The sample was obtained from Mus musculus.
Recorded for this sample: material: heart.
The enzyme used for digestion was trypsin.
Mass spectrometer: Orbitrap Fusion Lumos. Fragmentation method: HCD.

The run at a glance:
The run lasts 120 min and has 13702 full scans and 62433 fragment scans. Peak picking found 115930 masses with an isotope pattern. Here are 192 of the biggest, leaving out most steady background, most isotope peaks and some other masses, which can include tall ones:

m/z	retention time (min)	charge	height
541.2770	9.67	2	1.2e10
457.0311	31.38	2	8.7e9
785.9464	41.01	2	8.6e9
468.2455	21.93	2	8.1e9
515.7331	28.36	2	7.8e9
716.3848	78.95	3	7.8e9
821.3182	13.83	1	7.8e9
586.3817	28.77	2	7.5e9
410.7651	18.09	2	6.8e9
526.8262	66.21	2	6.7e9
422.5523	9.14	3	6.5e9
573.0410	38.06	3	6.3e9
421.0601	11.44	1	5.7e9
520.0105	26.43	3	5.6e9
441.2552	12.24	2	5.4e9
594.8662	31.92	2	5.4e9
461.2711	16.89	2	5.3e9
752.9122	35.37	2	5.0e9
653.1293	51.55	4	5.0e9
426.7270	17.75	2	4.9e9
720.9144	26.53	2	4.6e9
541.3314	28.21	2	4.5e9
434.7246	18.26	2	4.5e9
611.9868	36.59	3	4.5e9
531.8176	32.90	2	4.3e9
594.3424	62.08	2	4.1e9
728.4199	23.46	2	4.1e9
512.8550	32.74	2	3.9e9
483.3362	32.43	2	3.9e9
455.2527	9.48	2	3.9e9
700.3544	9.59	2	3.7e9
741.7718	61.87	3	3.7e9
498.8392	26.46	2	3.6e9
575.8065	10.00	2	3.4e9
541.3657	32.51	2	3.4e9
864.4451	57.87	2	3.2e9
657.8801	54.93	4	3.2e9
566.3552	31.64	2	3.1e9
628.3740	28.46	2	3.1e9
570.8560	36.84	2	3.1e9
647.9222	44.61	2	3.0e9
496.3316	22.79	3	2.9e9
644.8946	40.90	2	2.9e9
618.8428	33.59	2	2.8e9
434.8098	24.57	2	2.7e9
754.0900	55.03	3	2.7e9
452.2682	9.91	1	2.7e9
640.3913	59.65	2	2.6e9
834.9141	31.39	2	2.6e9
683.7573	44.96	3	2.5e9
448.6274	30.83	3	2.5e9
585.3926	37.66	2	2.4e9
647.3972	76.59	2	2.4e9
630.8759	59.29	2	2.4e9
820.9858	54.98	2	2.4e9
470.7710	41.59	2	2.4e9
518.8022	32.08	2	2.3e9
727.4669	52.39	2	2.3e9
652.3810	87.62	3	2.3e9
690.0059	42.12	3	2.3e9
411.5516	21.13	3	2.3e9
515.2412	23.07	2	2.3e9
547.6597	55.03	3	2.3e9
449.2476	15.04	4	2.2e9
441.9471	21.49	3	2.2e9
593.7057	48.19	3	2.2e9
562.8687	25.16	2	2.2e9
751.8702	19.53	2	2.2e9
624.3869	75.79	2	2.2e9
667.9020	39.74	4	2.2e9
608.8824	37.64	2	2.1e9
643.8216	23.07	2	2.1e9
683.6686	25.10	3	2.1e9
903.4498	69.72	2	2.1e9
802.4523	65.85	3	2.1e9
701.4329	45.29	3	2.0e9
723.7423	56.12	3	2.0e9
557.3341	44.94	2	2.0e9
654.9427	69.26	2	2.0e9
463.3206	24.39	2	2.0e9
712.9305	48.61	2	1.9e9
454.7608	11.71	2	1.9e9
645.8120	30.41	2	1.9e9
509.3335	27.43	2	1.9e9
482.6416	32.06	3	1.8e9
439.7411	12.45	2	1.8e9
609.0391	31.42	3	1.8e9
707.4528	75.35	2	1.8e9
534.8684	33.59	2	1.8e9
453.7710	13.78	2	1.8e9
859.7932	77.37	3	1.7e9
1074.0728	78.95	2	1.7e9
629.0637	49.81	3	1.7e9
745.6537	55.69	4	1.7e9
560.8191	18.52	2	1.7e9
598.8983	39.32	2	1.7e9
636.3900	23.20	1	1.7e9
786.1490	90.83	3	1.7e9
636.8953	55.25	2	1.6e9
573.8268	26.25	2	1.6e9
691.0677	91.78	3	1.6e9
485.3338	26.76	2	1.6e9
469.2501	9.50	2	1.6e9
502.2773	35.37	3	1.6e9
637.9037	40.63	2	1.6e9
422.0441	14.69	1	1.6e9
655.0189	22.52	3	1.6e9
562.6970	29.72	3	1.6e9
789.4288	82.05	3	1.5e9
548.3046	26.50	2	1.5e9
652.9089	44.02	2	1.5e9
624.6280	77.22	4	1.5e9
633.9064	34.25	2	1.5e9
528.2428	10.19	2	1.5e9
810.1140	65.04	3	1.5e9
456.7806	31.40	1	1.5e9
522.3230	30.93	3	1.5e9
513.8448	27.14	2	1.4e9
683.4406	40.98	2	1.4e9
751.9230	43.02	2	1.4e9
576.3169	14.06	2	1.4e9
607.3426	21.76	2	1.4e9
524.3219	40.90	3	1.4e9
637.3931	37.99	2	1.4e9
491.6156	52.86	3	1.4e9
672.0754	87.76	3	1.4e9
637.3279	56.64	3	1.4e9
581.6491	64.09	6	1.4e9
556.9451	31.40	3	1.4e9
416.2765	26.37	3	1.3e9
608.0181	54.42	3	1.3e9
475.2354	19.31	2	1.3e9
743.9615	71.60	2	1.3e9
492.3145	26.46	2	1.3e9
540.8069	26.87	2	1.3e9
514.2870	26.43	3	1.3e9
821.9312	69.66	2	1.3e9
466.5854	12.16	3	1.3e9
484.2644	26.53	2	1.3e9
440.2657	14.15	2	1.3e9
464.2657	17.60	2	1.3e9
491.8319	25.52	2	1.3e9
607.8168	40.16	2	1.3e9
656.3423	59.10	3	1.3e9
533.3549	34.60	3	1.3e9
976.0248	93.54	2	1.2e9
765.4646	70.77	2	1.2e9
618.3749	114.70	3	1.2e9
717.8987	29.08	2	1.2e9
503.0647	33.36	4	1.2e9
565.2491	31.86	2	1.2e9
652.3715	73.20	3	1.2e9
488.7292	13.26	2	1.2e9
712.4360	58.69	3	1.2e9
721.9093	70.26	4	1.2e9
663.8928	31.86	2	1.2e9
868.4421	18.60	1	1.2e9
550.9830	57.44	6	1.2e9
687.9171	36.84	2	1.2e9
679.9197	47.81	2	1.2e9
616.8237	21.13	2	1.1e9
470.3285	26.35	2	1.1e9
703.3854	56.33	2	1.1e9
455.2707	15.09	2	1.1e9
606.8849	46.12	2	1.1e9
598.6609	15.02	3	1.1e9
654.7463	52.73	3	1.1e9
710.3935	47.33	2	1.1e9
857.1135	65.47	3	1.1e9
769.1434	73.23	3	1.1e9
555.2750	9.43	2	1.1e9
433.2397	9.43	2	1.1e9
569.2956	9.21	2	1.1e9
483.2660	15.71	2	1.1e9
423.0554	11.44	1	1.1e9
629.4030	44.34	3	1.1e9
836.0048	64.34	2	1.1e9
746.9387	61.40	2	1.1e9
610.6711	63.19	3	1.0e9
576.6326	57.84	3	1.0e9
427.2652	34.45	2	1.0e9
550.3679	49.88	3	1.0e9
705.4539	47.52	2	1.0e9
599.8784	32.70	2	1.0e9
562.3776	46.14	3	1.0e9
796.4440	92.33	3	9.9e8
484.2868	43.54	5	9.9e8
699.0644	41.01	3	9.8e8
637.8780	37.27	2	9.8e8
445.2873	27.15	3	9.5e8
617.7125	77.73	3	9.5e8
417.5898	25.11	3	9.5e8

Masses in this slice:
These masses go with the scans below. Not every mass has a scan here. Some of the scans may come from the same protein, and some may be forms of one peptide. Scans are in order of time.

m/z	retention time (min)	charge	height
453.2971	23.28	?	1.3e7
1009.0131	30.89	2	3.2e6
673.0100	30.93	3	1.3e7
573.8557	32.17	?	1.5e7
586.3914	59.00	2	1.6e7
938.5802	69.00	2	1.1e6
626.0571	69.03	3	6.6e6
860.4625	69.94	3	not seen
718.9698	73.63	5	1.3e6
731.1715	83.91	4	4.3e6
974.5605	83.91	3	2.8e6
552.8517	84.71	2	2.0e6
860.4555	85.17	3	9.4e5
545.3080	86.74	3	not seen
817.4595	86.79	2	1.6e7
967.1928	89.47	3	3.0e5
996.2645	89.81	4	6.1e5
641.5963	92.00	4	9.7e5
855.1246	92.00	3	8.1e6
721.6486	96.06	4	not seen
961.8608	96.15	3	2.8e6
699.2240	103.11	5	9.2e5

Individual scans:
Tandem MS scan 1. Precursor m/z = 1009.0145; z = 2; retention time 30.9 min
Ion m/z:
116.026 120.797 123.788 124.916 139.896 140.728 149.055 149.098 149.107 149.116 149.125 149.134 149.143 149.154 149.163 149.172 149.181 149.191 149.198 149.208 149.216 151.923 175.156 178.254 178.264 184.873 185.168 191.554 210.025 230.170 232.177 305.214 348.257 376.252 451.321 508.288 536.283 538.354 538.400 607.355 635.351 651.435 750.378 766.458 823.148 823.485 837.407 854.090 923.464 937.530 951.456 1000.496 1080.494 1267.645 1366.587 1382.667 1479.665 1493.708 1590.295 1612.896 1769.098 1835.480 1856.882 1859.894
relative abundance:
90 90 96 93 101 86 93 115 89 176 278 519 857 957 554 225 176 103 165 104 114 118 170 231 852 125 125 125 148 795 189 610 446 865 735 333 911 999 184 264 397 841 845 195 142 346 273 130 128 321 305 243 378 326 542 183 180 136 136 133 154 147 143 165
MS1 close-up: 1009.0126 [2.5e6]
Peaks accounted for: y2 at 538.354; b2 at 536.283; b1 at 376.252; b4 at 750.378; y3 at 651.435; y1 at 451.321; cleaved tag at 305.214; b10 at 1366.587; a1 at 348.257; b3 at 635.351; b7 at 1080.494; y5 at 823.485; a2 at 508.288; y9 at 1267.645; y6 at 937.530; b6 at 951.456; b5 at 837.407; a3 at 607.355; parent-NH3^2 at 1000.496; y4 at 766.458; y10 at 1382.667; b11 at 1479.665; a6 at 923.464
Possible sequences: {"(tmtpro)-AC(cam)VDSNENGDLSK(tmtpro)": 0.99}
Protein: Tripeptidyl-peptidase 2 (Tpp2, Q64514)

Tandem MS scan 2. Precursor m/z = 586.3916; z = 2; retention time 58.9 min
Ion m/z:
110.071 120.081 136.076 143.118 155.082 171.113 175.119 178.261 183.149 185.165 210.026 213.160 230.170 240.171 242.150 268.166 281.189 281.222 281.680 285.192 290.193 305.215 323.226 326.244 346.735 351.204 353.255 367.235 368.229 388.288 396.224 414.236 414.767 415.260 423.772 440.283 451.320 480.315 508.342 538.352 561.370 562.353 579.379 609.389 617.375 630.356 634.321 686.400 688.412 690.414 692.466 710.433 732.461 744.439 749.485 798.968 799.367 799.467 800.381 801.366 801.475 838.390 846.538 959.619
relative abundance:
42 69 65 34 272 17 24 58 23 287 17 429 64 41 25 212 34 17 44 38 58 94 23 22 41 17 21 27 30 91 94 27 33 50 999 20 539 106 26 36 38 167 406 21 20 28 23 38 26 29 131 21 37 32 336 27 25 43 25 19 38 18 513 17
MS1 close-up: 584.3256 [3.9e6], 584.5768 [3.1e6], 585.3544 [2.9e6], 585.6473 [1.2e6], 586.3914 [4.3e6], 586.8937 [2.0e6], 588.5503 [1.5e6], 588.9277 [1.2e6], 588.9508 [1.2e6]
Peaks accounted for: y5^2 at 423.772; y1 at 451.320; y5 at 846.538; b2 at 213.160; y2 at 579.379; y4 at 749.485; a2 at 185.165; int. PG at 155.082; int. LPG at 268.166; y2-NH3 at 562.353; y3 at 692.466; b5 at 480.315; int. PGLQ at 396.224; cleaved tag at 305.215; y5-NH3^2 at 415.260; y2-H2O at 561.370; y4-NH3 at 732.461; int. GL-CO at 143.118; int. LQ at 242.150; b3 at 326.244; int. GL at 171.113; y6 at 959.619
Possible sequences: {"VLLPGLQK(tmtpro)": 0.99}
Protein: Fumarate hydratase, mitochondrial (Fh, P97807)

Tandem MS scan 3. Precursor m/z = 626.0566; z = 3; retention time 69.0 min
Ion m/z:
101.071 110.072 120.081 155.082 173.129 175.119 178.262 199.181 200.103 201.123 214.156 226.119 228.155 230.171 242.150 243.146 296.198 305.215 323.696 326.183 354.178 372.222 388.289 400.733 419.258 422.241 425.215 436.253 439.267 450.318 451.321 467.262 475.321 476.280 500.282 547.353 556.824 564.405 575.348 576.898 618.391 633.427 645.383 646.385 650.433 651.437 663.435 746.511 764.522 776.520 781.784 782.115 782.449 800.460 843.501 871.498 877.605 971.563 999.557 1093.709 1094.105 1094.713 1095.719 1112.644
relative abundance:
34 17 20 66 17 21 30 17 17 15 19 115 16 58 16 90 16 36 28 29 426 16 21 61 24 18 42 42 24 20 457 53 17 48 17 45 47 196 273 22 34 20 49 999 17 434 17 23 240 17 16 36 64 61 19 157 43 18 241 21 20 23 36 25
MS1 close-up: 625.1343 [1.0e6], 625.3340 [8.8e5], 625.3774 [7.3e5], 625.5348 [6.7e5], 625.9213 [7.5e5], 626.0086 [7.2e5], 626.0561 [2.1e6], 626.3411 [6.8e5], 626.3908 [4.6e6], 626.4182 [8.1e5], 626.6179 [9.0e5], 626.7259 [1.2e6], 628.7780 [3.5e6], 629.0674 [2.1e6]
Peaks accounted for: b4 at 646.385; y1 at 451.321; y3 at 651.437; int. PGAQ at 354.178; b3 at 575.348; b8 at 999.557; y4 at 764.522; y2 at 564.405; b7 at 871.498; int. APG at 226.119; int. PG at 155.082; b6-H2O at 782.449; b6 at 800.460; int. PGAQI at 467.262; b2 at 476.280; a3 at 547.353; y5 at 877.605; cleaved tag at 305.215; imm Q at 101.071; a4 at 618.391; b9 at 1112.644; b1 at 419.258; y4-H2O at 746.511; y3-H2O at 633.427; int. QI-CO at 214.156; a7 at 843.501; a8 at 971.563; int. AQ at 200.103; int. LS-CO at 173.129; int. QI at 242.150; int. LS at 201.123
Possible sequences: {"(tmtpro)-NGVAPGAQILSIK(tmtpro)": 0.99}
Protein: Tripeptidyl-peptidase 2 (Tpp2, Q64514)

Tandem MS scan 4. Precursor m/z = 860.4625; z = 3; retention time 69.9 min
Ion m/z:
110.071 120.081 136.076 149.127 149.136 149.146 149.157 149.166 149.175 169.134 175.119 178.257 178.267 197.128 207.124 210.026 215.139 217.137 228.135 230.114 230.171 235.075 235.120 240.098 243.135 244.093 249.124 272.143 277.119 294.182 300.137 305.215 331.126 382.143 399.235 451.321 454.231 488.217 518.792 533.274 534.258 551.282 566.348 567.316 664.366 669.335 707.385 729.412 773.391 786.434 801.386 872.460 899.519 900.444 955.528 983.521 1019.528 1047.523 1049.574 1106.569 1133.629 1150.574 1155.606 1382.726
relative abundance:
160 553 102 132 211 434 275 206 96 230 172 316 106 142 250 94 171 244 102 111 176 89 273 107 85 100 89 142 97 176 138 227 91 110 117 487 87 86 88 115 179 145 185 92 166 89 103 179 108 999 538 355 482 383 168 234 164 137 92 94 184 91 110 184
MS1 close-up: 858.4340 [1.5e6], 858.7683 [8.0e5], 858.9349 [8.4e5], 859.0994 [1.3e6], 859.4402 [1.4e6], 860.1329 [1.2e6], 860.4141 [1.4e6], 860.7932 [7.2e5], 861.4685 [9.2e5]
Peaks accounted for: y4 at 786.434; y1 at 451.321; y5 at 899.519; a2 at 217.137; b9-CH4SO at 983.521; cleaved tag at 305.215; y2 at 566.348; y7 at 1133.629; y3 at 729.412; a9 at 1019.528; imm H at 110.071; b9 at 1047.523; b11-CH4SO at 1155.606; imm Y at 136.076; y7^2 at 567.316; int. NES at 331.126; y6^2 at 518.792; b4 at 488.217
Possible sequences: {"LMNESLM(ox)LVTALNPHIGYDK(tmtpro)": 0.85, "none of these": 0.15}
Protein: Fumarate hydratase, mitochondrial (Fh, P97807)

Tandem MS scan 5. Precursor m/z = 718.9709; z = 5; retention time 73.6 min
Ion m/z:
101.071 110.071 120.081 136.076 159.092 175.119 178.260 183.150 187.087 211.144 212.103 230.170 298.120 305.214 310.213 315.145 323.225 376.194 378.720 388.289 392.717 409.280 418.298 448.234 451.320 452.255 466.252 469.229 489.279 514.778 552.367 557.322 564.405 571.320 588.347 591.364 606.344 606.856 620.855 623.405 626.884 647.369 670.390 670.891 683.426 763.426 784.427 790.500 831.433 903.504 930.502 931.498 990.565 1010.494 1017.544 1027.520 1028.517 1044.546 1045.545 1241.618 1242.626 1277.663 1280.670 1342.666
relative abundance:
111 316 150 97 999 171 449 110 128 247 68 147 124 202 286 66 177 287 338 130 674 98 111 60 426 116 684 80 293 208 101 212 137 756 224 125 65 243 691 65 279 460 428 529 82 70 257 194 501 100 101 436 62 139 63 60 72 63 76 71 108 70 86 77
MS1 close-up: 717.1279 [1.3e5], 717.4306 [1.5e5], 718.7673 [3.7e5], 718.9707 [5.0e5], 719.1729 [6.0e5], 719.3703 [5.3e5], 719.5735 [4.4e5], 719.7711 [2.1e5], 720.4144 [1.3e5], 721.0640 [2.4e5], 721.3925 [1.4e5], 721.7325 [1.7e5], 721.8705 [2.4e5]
Peaks accounted for: imm W at 159.092; b7^2 at 571.320; b8^2 at 620.855; b5^2 at 466.252; b4^2 at 392.717; b9^2 isotope at 670.891; y7 at 831.433; b3 at 647.369; b5 at 931.498; b9^2 at 670.390; imm H at 110.071; y4 at 489.279; y3 at 376.194; int. PLV at 310.213; b4 at 784.427; int. PL at 211.144; y5 at 588.347; b6^2 at 514.778; cleaved tag at 305.214; y1 at 175.119; imm F at 120.081; imm Q at 101.071; b1 at 418.298; int. PL-CO at 183.150; y11-CH4SO isotope at 1242.626; y8 at 930.502; a5 at 903.504; int. PLVV at 409.280; y12-CH4SO at 1342.666; y9 isotope at 1045.545; y9-NH3 isotope at 1028.517; y11-CH4SO at 1241.618; b10^2 at 763.426; int. WQ at 315.145; y9 at 1044.546; y9-NH3 at 1027.520
Possible sequences: {"(tmtpro)-LNDHFPLVVWQTGSGTQTNM(ox)NVNEVISNR": 0.90}
Protein: Fumarate hydratase, mitochondrial (Fh, P97807)

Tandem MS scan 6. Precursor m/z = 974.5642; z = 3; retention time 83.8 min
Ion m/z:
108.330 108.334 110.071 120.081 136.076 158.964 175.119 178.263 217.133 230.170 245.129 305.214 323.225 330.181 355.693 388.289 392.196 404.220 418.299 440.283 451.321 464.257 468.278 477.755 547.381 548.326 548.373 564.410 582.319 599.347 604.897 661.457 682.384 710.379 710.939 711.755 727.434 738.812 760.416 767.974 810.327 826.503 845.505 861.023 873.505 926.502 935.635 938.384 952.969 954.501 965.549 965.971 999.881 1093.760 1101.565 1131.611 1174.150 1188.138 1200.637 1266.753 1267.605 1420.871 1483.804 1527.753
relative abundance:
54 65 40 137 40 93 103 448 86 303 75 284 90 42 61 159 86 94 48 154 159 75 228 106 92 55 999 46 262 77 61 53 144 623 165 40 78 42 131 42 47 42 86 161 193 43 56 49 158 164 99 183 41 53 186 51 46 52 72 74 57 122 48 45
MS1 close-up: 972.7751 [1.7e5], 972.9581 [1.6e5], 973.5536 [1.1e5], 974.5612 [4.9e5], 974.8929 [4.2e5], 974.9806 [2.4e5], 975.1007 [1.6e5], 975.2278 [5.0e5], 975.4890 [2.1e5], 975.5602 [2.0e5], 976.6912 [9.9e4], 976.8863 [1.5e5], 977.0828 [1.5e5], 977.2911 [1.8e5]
Peaks accounted for: y2 at 548.373; b3 at 710.379; cleaved tag at 305.214; b2 at 582.319; b1 at 468.278; int. PDDK(tmtpro)I at 873.505; b6 at 1101.565; y7^2 at 710.939; b5 at 954.501; y1 at 451.321; a1 at 440.283; a3 at 682.384; imm F at 120.081; int. PDDK(tmtpro) at 760.416; y7 at 1420.871; y4^2 at 547.381; int. PFF at 392.196; int. PF-CO at 217.133; int. PF at 245.129; b7 at 1200.637; y5^2 at 604.897; y4 at 1093.760; y3 at 661.457; b10-H2O at 1483.804; a5 at 926.502; imm Y at 136.076
Possible sequences: {"(tmtpro)-YNQPFFVTSLPDDK(tmtpro)IPK(tmtpro)": 0.99}
Protein: Tripeptidyl-peptidase 2 (Tpp2, Q64514)

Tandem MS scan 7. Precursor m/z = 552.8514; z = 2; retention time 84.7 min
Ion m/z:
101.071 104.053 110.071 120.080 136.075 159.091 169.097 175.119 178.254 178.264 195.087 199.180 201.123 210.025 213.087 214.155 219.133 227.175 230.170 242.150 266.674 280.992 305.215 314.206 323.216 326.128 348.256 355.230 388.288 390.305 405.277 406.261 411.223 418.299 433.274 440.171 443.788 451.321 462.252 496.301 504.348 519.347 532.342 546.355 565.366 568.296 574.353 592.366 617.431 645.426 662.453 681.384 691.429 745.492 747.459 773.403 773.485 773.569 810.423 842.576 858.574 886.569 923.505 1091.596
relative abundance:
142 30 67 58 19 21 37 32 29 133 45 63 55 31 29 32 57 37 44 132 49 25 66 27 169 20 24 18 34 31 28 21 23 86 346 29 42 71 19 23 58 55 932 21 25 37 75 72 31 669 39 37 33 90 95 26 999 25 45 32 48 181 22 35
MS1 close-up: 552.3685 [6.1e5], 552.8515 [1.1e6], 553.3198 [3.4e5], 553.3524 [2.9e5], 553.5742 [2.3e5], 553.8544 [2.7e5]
Peaks accounted for: b4 at 773.485; b2 at 532.342; b3 at 645.426; b1 at 433.274; b5 at 886.569; imm Q at 101.071; int. LQ at 242.150; a4 at 745.492; cleaved tag at 305.215; int. LL-CO at 199.180; a2 at 504.348; y2 at 219.133; y2-H2O at 201.123; a5 at 858.574; int. LL at 227.175; int. LQ-CO at 214.155; a3 at 617.431; a1 at 405.277; y3-H2O at 314.206
Possible sequences: {"(tmtpro)-QVLQLLS": 0.95}
Protein: Cholesin (Chlsn, Q9CXL3)
Further peaks fit a co-eluting peptide: (tmtpro)-ISSVQSIVPALEIANAHR, charge 4, m/z 553.07; its peaks: y1 at 175.119; y5 at 568.296; b3 at 592.366; y6 at 681.384; b4 at 691.429; y7 at 810.423; y8 at 923.505; y10 at 1091.596

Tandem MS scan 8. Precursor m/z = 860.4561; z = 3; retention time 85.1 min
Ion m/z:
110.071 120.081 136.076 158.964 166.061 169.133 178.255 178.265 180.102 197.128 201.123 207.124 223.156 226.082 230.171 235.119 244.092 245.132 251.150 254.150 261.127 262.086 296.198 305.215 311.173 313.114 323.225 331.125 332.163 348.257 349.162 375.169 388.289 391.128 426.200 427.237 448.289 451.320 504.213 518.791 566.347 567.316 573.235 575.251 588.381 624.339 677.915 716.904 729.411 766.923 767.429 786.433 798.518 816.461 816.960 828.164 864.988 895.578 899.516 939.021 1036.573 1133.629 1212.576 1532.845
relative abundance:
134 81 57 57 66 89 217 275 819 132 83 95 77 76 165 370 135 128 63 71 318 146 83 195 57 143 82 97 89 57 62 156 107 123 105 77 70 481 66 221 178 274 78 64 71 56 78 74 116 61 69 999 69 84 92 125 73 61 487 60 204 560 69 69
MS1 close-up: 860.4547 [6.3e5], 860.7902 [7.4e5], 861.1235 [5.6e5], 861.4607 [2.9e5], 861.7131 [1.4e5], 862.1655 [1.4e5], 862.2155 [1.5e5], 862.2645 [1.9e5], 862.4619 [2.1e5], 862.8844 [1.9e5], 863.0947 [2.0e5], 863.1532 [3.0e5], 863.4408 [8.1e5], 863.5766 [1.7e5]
The same precursor as scan 4, but 15 min later. A modification may sit on another residue here, which would move the fragments between the two sites. Shared peaks include scan 4's y1, y2, y3, y4, y5, y6^2, y7 and y7^2.
Peaks accounted for: y4 at 786.433; y7 at 1133.629; y5 at 899.516; y1 at 451.320; int. PH at 235.119; b2 at 261.127; y7^2 at 567.316; y6^2 at 518.791; y6 at 1036.573; cleaved tag at 305.215; y2 at 566.347; b3 at 375.169; int. M(ox)N at 262.086; int. NES-H2O at 313.114; int. NE at 244.092; imm H at 110.071; b2-CH4SO at 197.128; int. LM at 245.132; int. M(ox)NE at 391.128; y3 at 729.411; int. NES at 331.125; int. PH-CO at 207.124; y12^2 isotope at 816.960; int. SLM at 332.163; y12^2 at 816.461; int. SL at 201.123; b5-H2O at 573.235; int. HI-CO at 223.156; int. NE-H2O at 226.082; y11 at 1532.845; y11^2 isotope at 767.429; b4 at 504.213; int. HI at 251.150; int. NPH at 349.162; y11^2 at 766.923; imm Y at 136.076; b3-CH4SO at 311.173; y8^2 at 624.339
Possible sequences: {"LM(ox)NESLMLVTALNPHIGYDK(tmtpro)": 0.98}
Protein: Fumarate hydratase, mitochondrial (Fh, P97807)

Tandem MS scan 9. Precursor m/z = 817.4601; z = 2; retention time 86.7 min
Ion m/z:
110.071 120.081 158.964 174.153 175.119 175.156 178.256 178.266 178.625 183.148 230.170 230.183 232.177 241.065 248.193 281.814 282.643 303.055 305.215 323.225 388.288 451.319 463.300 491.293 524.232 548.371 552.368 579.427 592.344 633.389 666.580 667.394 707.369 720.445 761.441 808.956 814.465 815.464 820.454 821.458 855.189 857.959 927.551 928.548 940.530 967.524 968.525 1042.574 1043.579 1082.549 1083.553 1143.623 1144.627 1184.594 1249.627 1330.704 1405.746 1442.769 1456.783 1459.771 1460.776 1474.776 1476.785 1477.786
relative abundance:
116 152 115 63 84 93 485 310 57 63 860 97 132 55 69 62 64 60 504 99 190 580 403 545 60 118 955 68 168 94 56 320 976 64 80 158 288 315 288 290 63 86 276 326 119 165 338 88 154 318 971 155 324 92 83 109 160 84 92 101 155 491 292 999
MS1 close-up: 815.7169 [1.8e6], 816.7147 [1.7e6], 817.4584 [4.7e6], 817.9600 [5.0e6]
Peaks accounted for: b3 at 707.369; y2 at 552.368; y1 at 451.319; b1 at 491.293; cleaved tag at 305.215; a1 at 463.300; y5 isotope at 928.548; y3 at 667.394; b6 at 1082.549; b4 isotope at 821.458; b4 at 820.454; y4 at 814.465; y5 at 927.551; b2 at 592.344; b5 at 967.524; y7 at 1143.623; imm F at 120.081; y6 at 1042.574
Possible sequences: {"(tmtpro)-WTDLFDTK(tmtpro)": 0.99}
Protein: Tripeptidyl-peptidase 2 (Tpp2, Q64514)

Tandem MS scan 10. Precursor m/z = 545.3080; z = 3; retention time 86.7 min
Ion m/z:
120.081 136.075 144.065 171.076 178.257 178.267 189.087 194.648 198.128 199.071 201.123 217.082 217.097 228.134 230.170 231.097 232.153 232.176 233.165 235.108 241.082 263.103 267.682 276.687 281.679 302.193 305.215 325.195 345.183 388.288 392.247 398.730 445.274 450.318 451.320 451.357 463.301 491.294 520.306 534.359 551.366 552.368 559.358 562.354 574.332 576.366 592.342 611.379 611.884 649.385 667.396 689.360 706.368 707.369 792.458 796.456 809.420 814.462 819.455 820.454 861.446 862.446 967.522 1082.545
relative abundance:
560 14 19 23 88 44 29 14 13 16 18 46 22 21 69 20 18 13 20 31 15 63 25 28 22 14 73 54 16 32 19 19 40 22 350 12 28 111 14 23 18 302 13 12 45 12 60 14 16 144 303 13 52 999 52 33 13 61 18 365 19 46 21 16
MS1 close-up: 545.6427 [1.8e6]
Same neutral mass as scan 9, at another charge and at about the same time. Recurring here: scan 9's b3, b4, b5, b6, y1, y2, y3 and y4.
Peaks accounted for: b3 at 707.369; imm F at 120.081; b4 at 820.454; y1 at 451.320; y3 at 667.396; y2 at 552.368; y3-H2O at 649.385; b1 at 491.294; cleaved tag at 305.215; int. FD at 263.103; y4 at 814.462; b2 at 592.342; y3-H2O^2 at 325.195; a4 at 792.458; int. TD at 217.082; b2-H2O at 574.332; y4-H2O at 796.456; int. FD-CO at 235.108; int. TD-CO at 189.087; a1 at 463.301; y2^2 at 276.687; y2-H2O^2 at 267.682; y2-H2O at 534.359; b5 at 967.522; y4-H2O^2 at 398.730; int. TD-H2O at 199.071; b6 at 1082.545; b3-H2O at 689.360
Possible sequences: {"(tmtpro)-WTDLFDTK(tmtpro)": 0.99}
Protein: Tripeptidyl-peptidase 2 (Tpp2, Q64514)

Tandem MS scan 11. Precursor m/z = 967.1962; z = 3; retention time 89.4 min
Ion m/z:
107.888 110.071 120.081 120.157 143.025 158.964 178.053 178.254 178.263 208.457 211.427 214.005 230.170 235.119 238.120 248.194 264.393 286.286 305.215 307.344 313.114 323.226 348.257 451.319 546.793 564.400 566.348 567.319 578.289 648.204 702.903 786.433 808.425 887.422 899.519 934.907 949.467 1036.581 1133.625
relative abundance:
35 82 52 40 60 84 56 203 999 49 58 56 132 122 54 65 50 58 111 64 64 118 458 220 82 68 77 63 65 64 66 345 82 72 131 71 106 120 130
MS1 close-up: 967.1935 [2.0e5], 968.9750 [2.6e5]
Relative to scan 4, this peptide measures about 320.20 Da heavier. Shared peaks include that scan's y1, y2, y4, y5, y7 and y7^2. Moved by the same mass: that scan's b4 to 808.425.
Peaks accounted for: y4 at 786.433; y1 at 451.319; y5 at 899.519; y7 at 1133.625; y6 at 1036.581; cleaved tag at 305.215; imm H at 110.071; b4 at 808.425; y2 at 566.348; y7^2 at 567.319
Possible sequences: {"(tmtpro)-LM(ox)NESLM(ox)LVTALNPHIGYDK(tmtpro)": 0.90}
Protein: Fumarate hydratase, mitochondrial (Fh, P97807)

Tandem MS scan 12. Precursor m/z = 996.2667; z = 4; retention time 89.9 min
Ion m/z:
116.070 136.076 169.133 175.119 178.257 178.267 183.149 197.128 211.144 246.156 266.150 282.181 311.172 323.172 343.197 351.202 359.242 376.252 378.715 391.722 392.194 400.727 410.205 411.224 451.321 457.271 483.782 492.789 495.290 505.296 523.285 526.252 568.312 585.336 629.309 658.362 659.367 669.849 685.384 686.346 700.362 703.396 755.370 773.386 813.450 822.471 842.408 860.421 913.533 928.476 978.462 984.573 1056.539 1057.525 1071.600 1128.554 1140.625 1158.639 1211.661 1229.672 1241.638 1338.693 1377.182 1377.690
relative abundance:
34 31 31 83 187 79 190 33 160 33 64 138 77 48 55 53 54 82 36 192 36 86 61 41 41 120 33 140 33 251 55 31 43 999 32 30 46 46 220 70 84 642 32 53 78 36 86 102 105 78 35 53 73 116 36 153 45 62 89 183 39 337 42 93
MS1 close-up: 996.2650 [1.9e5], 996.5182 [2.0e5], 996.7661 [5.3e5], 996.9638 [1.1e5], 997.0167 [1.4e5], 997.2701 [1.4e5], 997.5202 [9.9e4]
Peaks accounted for: y5 at 585.336; b4 at 703.396; y12 at 1338.693; b2 at 505.296; b4-H2O at 685.384; int. PL-CO at 183.149; b10 at 1229.672; int. PL at 211.144; y10 at 1128.554; int. PLA at 282.181; y9 at 1057.525; b6 at 913.533; y27^2 isotope at 1377.690; b10-H2O at 1211.661; y6 at 700.362; y1 at 175.119; b1 at 376.252; y7 at 813.450; y8 at 928.476; int. PVN at 311.172; int. APP at 266.150; b9 at 1158.639; int. PPAGS at 410.205; int. PPAGSL at 523.285; y3 at 359.242; b7 at 984.573; int. PPAG at 323.172; y12^2 at 669.849; b9-H2O at 1140.625; y5-NH3 at 568.312; y27^2 at 1377.182; int. PLAE at 411.224; y11 at 1241.638; b8 at 1071.600; y2 at 246.156; int. PV at 197.128; imm Y at 136.076; int. PV-CO at 169.133; int. PLAED at 526.252
Possible sequences: {"(tmtpro)-AEPTPLASSAPPAGSLYSSPVNSSAPLAEDIDPELAR": 0.99}
Protein: Hepatocyte growth factor-regulated tyrosine kinase substrate (Hgs, Q99LI8)

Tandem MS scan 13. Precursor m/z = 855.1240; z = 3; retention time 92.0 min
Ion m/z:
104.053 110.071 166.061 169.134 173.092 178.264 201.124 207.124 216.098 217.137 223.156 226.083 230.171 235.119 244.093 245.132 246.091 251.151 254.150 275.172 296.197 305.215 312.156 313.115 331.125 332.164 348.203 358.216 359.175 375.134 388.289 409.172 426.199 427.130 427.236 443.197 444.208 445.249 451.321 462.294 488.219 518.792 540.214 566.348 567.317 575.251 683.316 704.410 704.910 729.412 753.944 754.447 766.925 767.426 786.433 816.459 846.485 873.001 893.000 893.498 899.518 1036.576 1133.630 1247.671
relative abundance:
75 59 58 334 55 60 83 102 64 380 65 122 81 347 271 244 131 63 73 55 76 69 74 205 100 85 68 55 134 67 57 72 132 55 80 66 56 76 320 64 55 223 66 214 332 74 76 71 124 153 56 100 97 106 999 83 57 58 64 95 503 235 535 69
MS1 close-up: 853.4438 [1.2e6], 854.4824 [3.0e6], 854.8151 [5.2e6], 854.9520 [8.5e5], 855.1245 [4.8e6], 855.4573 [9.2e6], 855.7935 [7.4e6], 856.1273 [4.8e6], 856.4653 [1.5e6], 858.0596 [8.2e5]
Relative to scan 8, the neutral mass is about 16.00 Da lighter. The peaks in common include scan 8's y4, y5, y6, y6^2, y7, y7^2, y11^2 and y12^2. Shifted by that mass: scan 8's b2 to 245.132, b3 to 359.175, b4 to 488.219.
Peaks accounted for: y4 at 786.433; y7 at 1133.630; y5 at 899.518; a2 at 217.137; int. PH at 235.119; y7^2 at 567.317; y1 at 451.321; int. NE at 244.093; b2 at 245.132; y6 at 1036.576; y6^2 at 518.792; y2 at 566.348; int. NES-H2O at 313.115; y3 at 729.412; b3 at 359.175; int. MN at 246.091; int. NE-H2O at 226.083; y11^2 isotope at 767.426; int. PH-CO at 207.124; int. NES at 331.125; y11^2 at 766.925; int. SLM at 332.164; y12^2 at 816.459; int. SL at 201.124; int. PHIGYD at 683.316; int. SLML at 445.249; imm M at 104.053; b5 at 575.251; cleaved tag at 305.215; y8 at 1247.671; int. PHI at 348.203; int. MNE at 375.134; int. HI-CO at 223.156; int. NE-CO at 216.098; int. HI at 251.151; imm H at 110.071; y13^2 at 873.001; int. NESL at 444.208; int. LML at 358.216; int. TA at 173.092; b4 at 488.219
Possible sequences: {"LMNESLMLVTALNPHIGYDK(tmtpro)": 0.99}
Protein: Fumarate hydratase, mitochondrial (Fh, P97807)

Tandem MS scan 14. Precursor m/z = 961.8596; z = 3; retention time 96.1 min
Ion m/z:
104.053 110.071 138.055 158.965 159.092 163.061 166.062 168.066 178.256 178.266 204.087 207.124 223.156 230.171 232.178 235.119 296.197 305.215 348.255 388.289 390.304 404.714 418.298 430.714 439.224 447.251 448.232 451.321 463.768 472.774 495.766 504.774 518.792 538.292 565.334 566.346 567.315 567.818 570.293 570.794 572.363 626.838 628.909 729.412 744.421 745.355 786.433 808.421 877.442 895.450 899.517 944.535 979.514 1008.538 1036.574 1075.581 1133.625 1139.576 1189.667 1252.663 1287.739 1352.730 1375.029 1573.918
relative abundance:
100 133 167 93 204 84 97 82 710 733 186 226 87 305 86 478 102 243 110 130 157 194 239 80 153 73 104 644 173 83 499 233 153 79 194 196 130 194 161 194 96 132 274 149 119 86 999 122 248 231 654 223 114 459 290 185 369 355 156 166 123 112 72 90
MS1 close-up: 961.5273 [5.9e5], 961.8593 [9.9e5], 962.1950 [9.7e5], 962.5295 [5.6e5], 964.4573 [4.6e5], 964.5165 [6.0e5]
Compared with scan 11, the neutral mass is about 16.01 Da lighter. Recurring here: that scan's b4, y1, y2, y4, y5, y6, y7 and y7^2.
Peaks accounted for: y4 at 786.433; y5 at 899.517; y1 at 451.321; int. PH at 235.119; b6 at 1008.538; y7 at 1133.625; b7 at 1139.576; y6 at 1036.574; b5-H2O at 877.442; cleaved tag at 305.215; b1 at 418.298; b5 at 895.450; int. PH-CO at 207.124; b6-CH4SO at 944.535; y2 at 566.346; b2 at 565.334; b7-CH4SO at 1075.581; b8 at 1252.663; a1 at 390.304; y6^2 at 518.792; y3 at 729.412; imm H at 110.071; y7^2 at 567.315; b9-CH4SO at 1287.739; b4 at 808.421; b4-CH4SO at 744.421; imm M at 104.053
Possible sequences: {"(tmtpro)-LM(ox)NESLMLVTALNPHIGYDK(tmtpro)": 0.99}
Protein: Fumarate hydratase, mitochondrial (Fh, P97807)

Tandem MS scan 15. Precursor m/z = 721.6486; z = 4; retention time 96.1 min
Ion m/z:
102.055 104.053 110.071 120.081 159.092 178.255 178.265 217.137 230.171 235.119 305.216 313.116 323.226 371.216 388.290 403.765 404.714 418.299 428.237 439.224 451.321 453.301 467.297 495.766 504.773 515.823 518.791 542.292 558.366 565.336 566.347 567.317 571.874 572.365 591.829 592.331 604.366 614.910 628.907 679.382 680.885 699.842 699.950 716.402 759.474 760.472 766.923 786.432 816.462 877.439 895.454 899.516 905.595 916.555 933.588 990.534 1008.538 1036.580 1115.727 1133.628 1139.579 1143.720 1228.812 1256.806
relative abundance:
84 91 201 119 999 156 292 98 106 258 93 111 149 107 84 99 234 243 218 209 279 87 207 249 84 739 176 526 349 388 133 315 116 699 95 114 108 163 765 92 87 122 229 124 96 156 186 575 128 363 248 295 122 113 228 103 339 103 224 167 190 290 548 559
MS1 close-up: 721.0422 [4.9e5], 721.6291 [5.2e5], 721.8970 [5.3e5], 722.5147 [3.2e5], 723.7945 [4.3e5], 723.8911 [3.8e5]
Same neutral mass as scan 14, at another charge and at about the same time. Shared peaks include scan 14's y1, y2, y4, y5, y6, y6^2, y7 and y7^2.
Peaks accounted for: y4 at 786.432; b2 at 565.336; b5-H2O at 877.439; b6 at 1008.538; y7^2 at 567.317; y5 at 899.516; y1 at 451.321; b5 at 895.454; b1 at 418.299; imm H at 110.071; b7 at 1139.579; y11^2 at 766.923; y6^2 at 518.791; y7 at 1133.628; y2 at 566.347; y12^2 at 816.462; y10^2 at 716.402; y6 at 1036.580; b6-H2O at 990.534; cleaved tag at 305.216; b3 at 679.382; imm M at 104.053; y9^2 at 680.885; imm E at 102.055
Possible sequences: {"(tmtpro)-LM(ox)NESLMLVTALNPHIGYDK(tmtpro)": 0.99}
Protein: Fumarate hydratase, mitochondrial (Fh, P97807)

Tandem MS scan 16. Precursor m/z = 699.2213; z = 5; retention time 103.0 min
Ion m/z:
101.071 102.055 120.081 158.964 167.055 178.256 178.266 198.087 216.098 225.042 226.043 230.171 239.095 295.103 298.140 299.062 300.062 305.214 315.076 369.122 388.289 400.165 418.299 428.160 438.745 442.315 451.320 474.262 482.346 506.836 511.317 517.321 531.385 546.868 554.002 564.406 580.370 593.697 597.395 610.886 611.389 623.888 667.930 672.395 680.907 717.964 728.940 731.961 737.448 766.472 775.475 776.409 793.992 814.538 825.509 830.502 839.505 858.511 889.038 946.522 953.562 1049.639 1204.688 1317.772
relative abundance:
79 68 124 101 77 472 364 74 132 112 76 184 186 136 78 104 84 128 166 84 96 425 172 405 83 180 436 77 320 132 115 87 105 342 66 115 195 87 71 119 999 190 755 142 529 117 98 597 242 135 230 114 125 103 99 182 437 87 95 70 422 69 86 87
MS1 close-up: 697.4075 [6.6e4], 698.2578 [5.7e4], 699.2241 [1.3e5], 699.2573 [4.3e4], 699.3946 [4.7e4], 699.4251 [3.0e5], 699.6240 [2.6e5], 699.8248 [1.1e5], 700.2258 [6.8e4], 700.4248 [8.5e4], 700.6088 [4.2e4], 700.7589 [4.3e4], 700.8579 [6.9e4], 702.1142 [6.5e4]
Peaks accounted for: b5^2 at 611.389; b6^2 at 667.930; b7^2 at 731.961; y6^2 at 680.907; b9^2 at 839.505; y1 at 451.320; b11^2 at 953.562; b4^2 at 546.868; b3^2 at 482.346; y7^2 at 737.448; b8^2 at 775.475; y4^2 at 580.370; y5^2 at 623.888; b9-H2O^2 at 830.502; y2^2 at 442.315; b1 at 418.299; y6-NH3^2 at 672.395; b8-H2O^2 at 766.472; y3^2 at 506.836; int. QS at 216.098; cleaved tag at 305.214; y8^2 at 793.992; imm F at 120.081; b2 at 531.385; y7-NH3^2 at 728.940; b10^2 at 889.038; y9^2 at 858.511; imm Q at 101.071; int. QS-H2O at 198.087; imm E at 102.055
Possible sequences: {"(tmtpro)-LIK(tmtpro)EELQSQVELLNSFEK(tmtpro)K(tmtpro)": 0.99}
Protein: Tripeptidyl-peptidase 2 (Tpp2, Q64514)

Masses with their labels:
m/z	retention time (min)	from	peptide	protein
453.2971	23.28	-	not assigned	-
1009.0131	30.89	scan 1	(tmtpro)-AC(cam)VDSNENGDLSK(tmtpro)	Tpp2
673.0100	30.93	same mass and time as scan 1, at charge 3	(tmtpro)-AC(cam)VDSNENGDLSK(tmtpro)	Tpp2
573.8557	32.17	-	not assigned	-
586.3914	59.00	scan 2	VLLPGLQK(tmtpro)	Fh
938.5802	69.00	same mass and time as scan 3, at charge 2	(tmtpro)-NGVAPGAQILSIK(tmtpro)	Tpp2
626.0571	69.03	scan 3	(tmtpro)-NGVAPGAQILSIK(tmtpro)	Tpp2
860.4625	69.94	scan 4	LMNESLM(ox)LVTALNPHIGYDK(tmtpro)	Fh
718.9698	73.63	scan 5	(tmtpro)-LNDHFPLVVWQTGSGTQTNM(ox)NVNEVISNR	Fh
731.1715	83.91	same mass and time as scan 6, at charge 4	(tmtpro)-YNQPFFVTSLPDDK(tmtpro)IPK(tmtpro)	Tpp2
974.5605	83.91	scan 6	(tmtpro)-YNQPFFVTSLPDDK(tmtpro)IPK(tmtpro)	Tpp2
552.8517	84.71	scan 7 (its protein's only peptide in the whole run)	(tmtpro)-QVLQLLS	Chlsn (rests on one peptide)
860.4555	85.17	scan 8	LM(ox)NESLMLVTALNPHIGYDK(tmtpro)	Fh
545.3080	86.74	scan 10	(tmtpro)-WTDLFDTK(tmtpro)	Tpp2
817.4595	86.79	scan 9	(tmtpro)-WTDLFDTK(tmtpro)	Tpp2
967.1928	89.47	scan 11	(tmtpro)-LM(ox)NESLM(ox)LVTALNPHIGYDK(tmtpro)	Fh
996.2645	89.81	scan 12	(tmtpro)-AEPTPLASSAPPAGSLYSSPVNSSAPLAEDIDPELAR	Hgs
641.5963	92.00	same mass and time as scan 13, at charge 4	LMNESLMLVTALNPHIGYDK(tmtpro)	Fh
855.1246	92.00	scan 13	LMNESLMLVTALNPHIGYDK(tmtpro)	Fh
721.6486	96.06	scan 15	(tmtpro)-LM(ox)NESLMLVTALNPHIGYDK(tmtpro)	Fh
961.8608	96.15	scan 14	(tmtpro)-LM(ox)NESLMLVTALNPHIGYDK(tmtpro)	Fh
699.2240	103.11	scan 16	(tmtpro)-LIK(tmtpro)EELQSQVELLNSFEK(tmtpro)K(tmtpro)	Tpp2

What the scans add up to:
- Scans 1, 3, 6, 9, 10 and 16: 5 peptides of Tripeptidyl-peptidase 2 (Tpp2, Q64514). These scans cover residues 169-187, 208-220, 283-295, 945-961 and 1186-1193 of its 1262 residues.
- Scans 2, 4, 5, 8, 11, 13, 14 and 15: 3 peptides of Fumarate hydratase, mitochondrial (Fh, P97807). These scans cover residues 129-157, 203-210 and 445-464 of its 507 residues.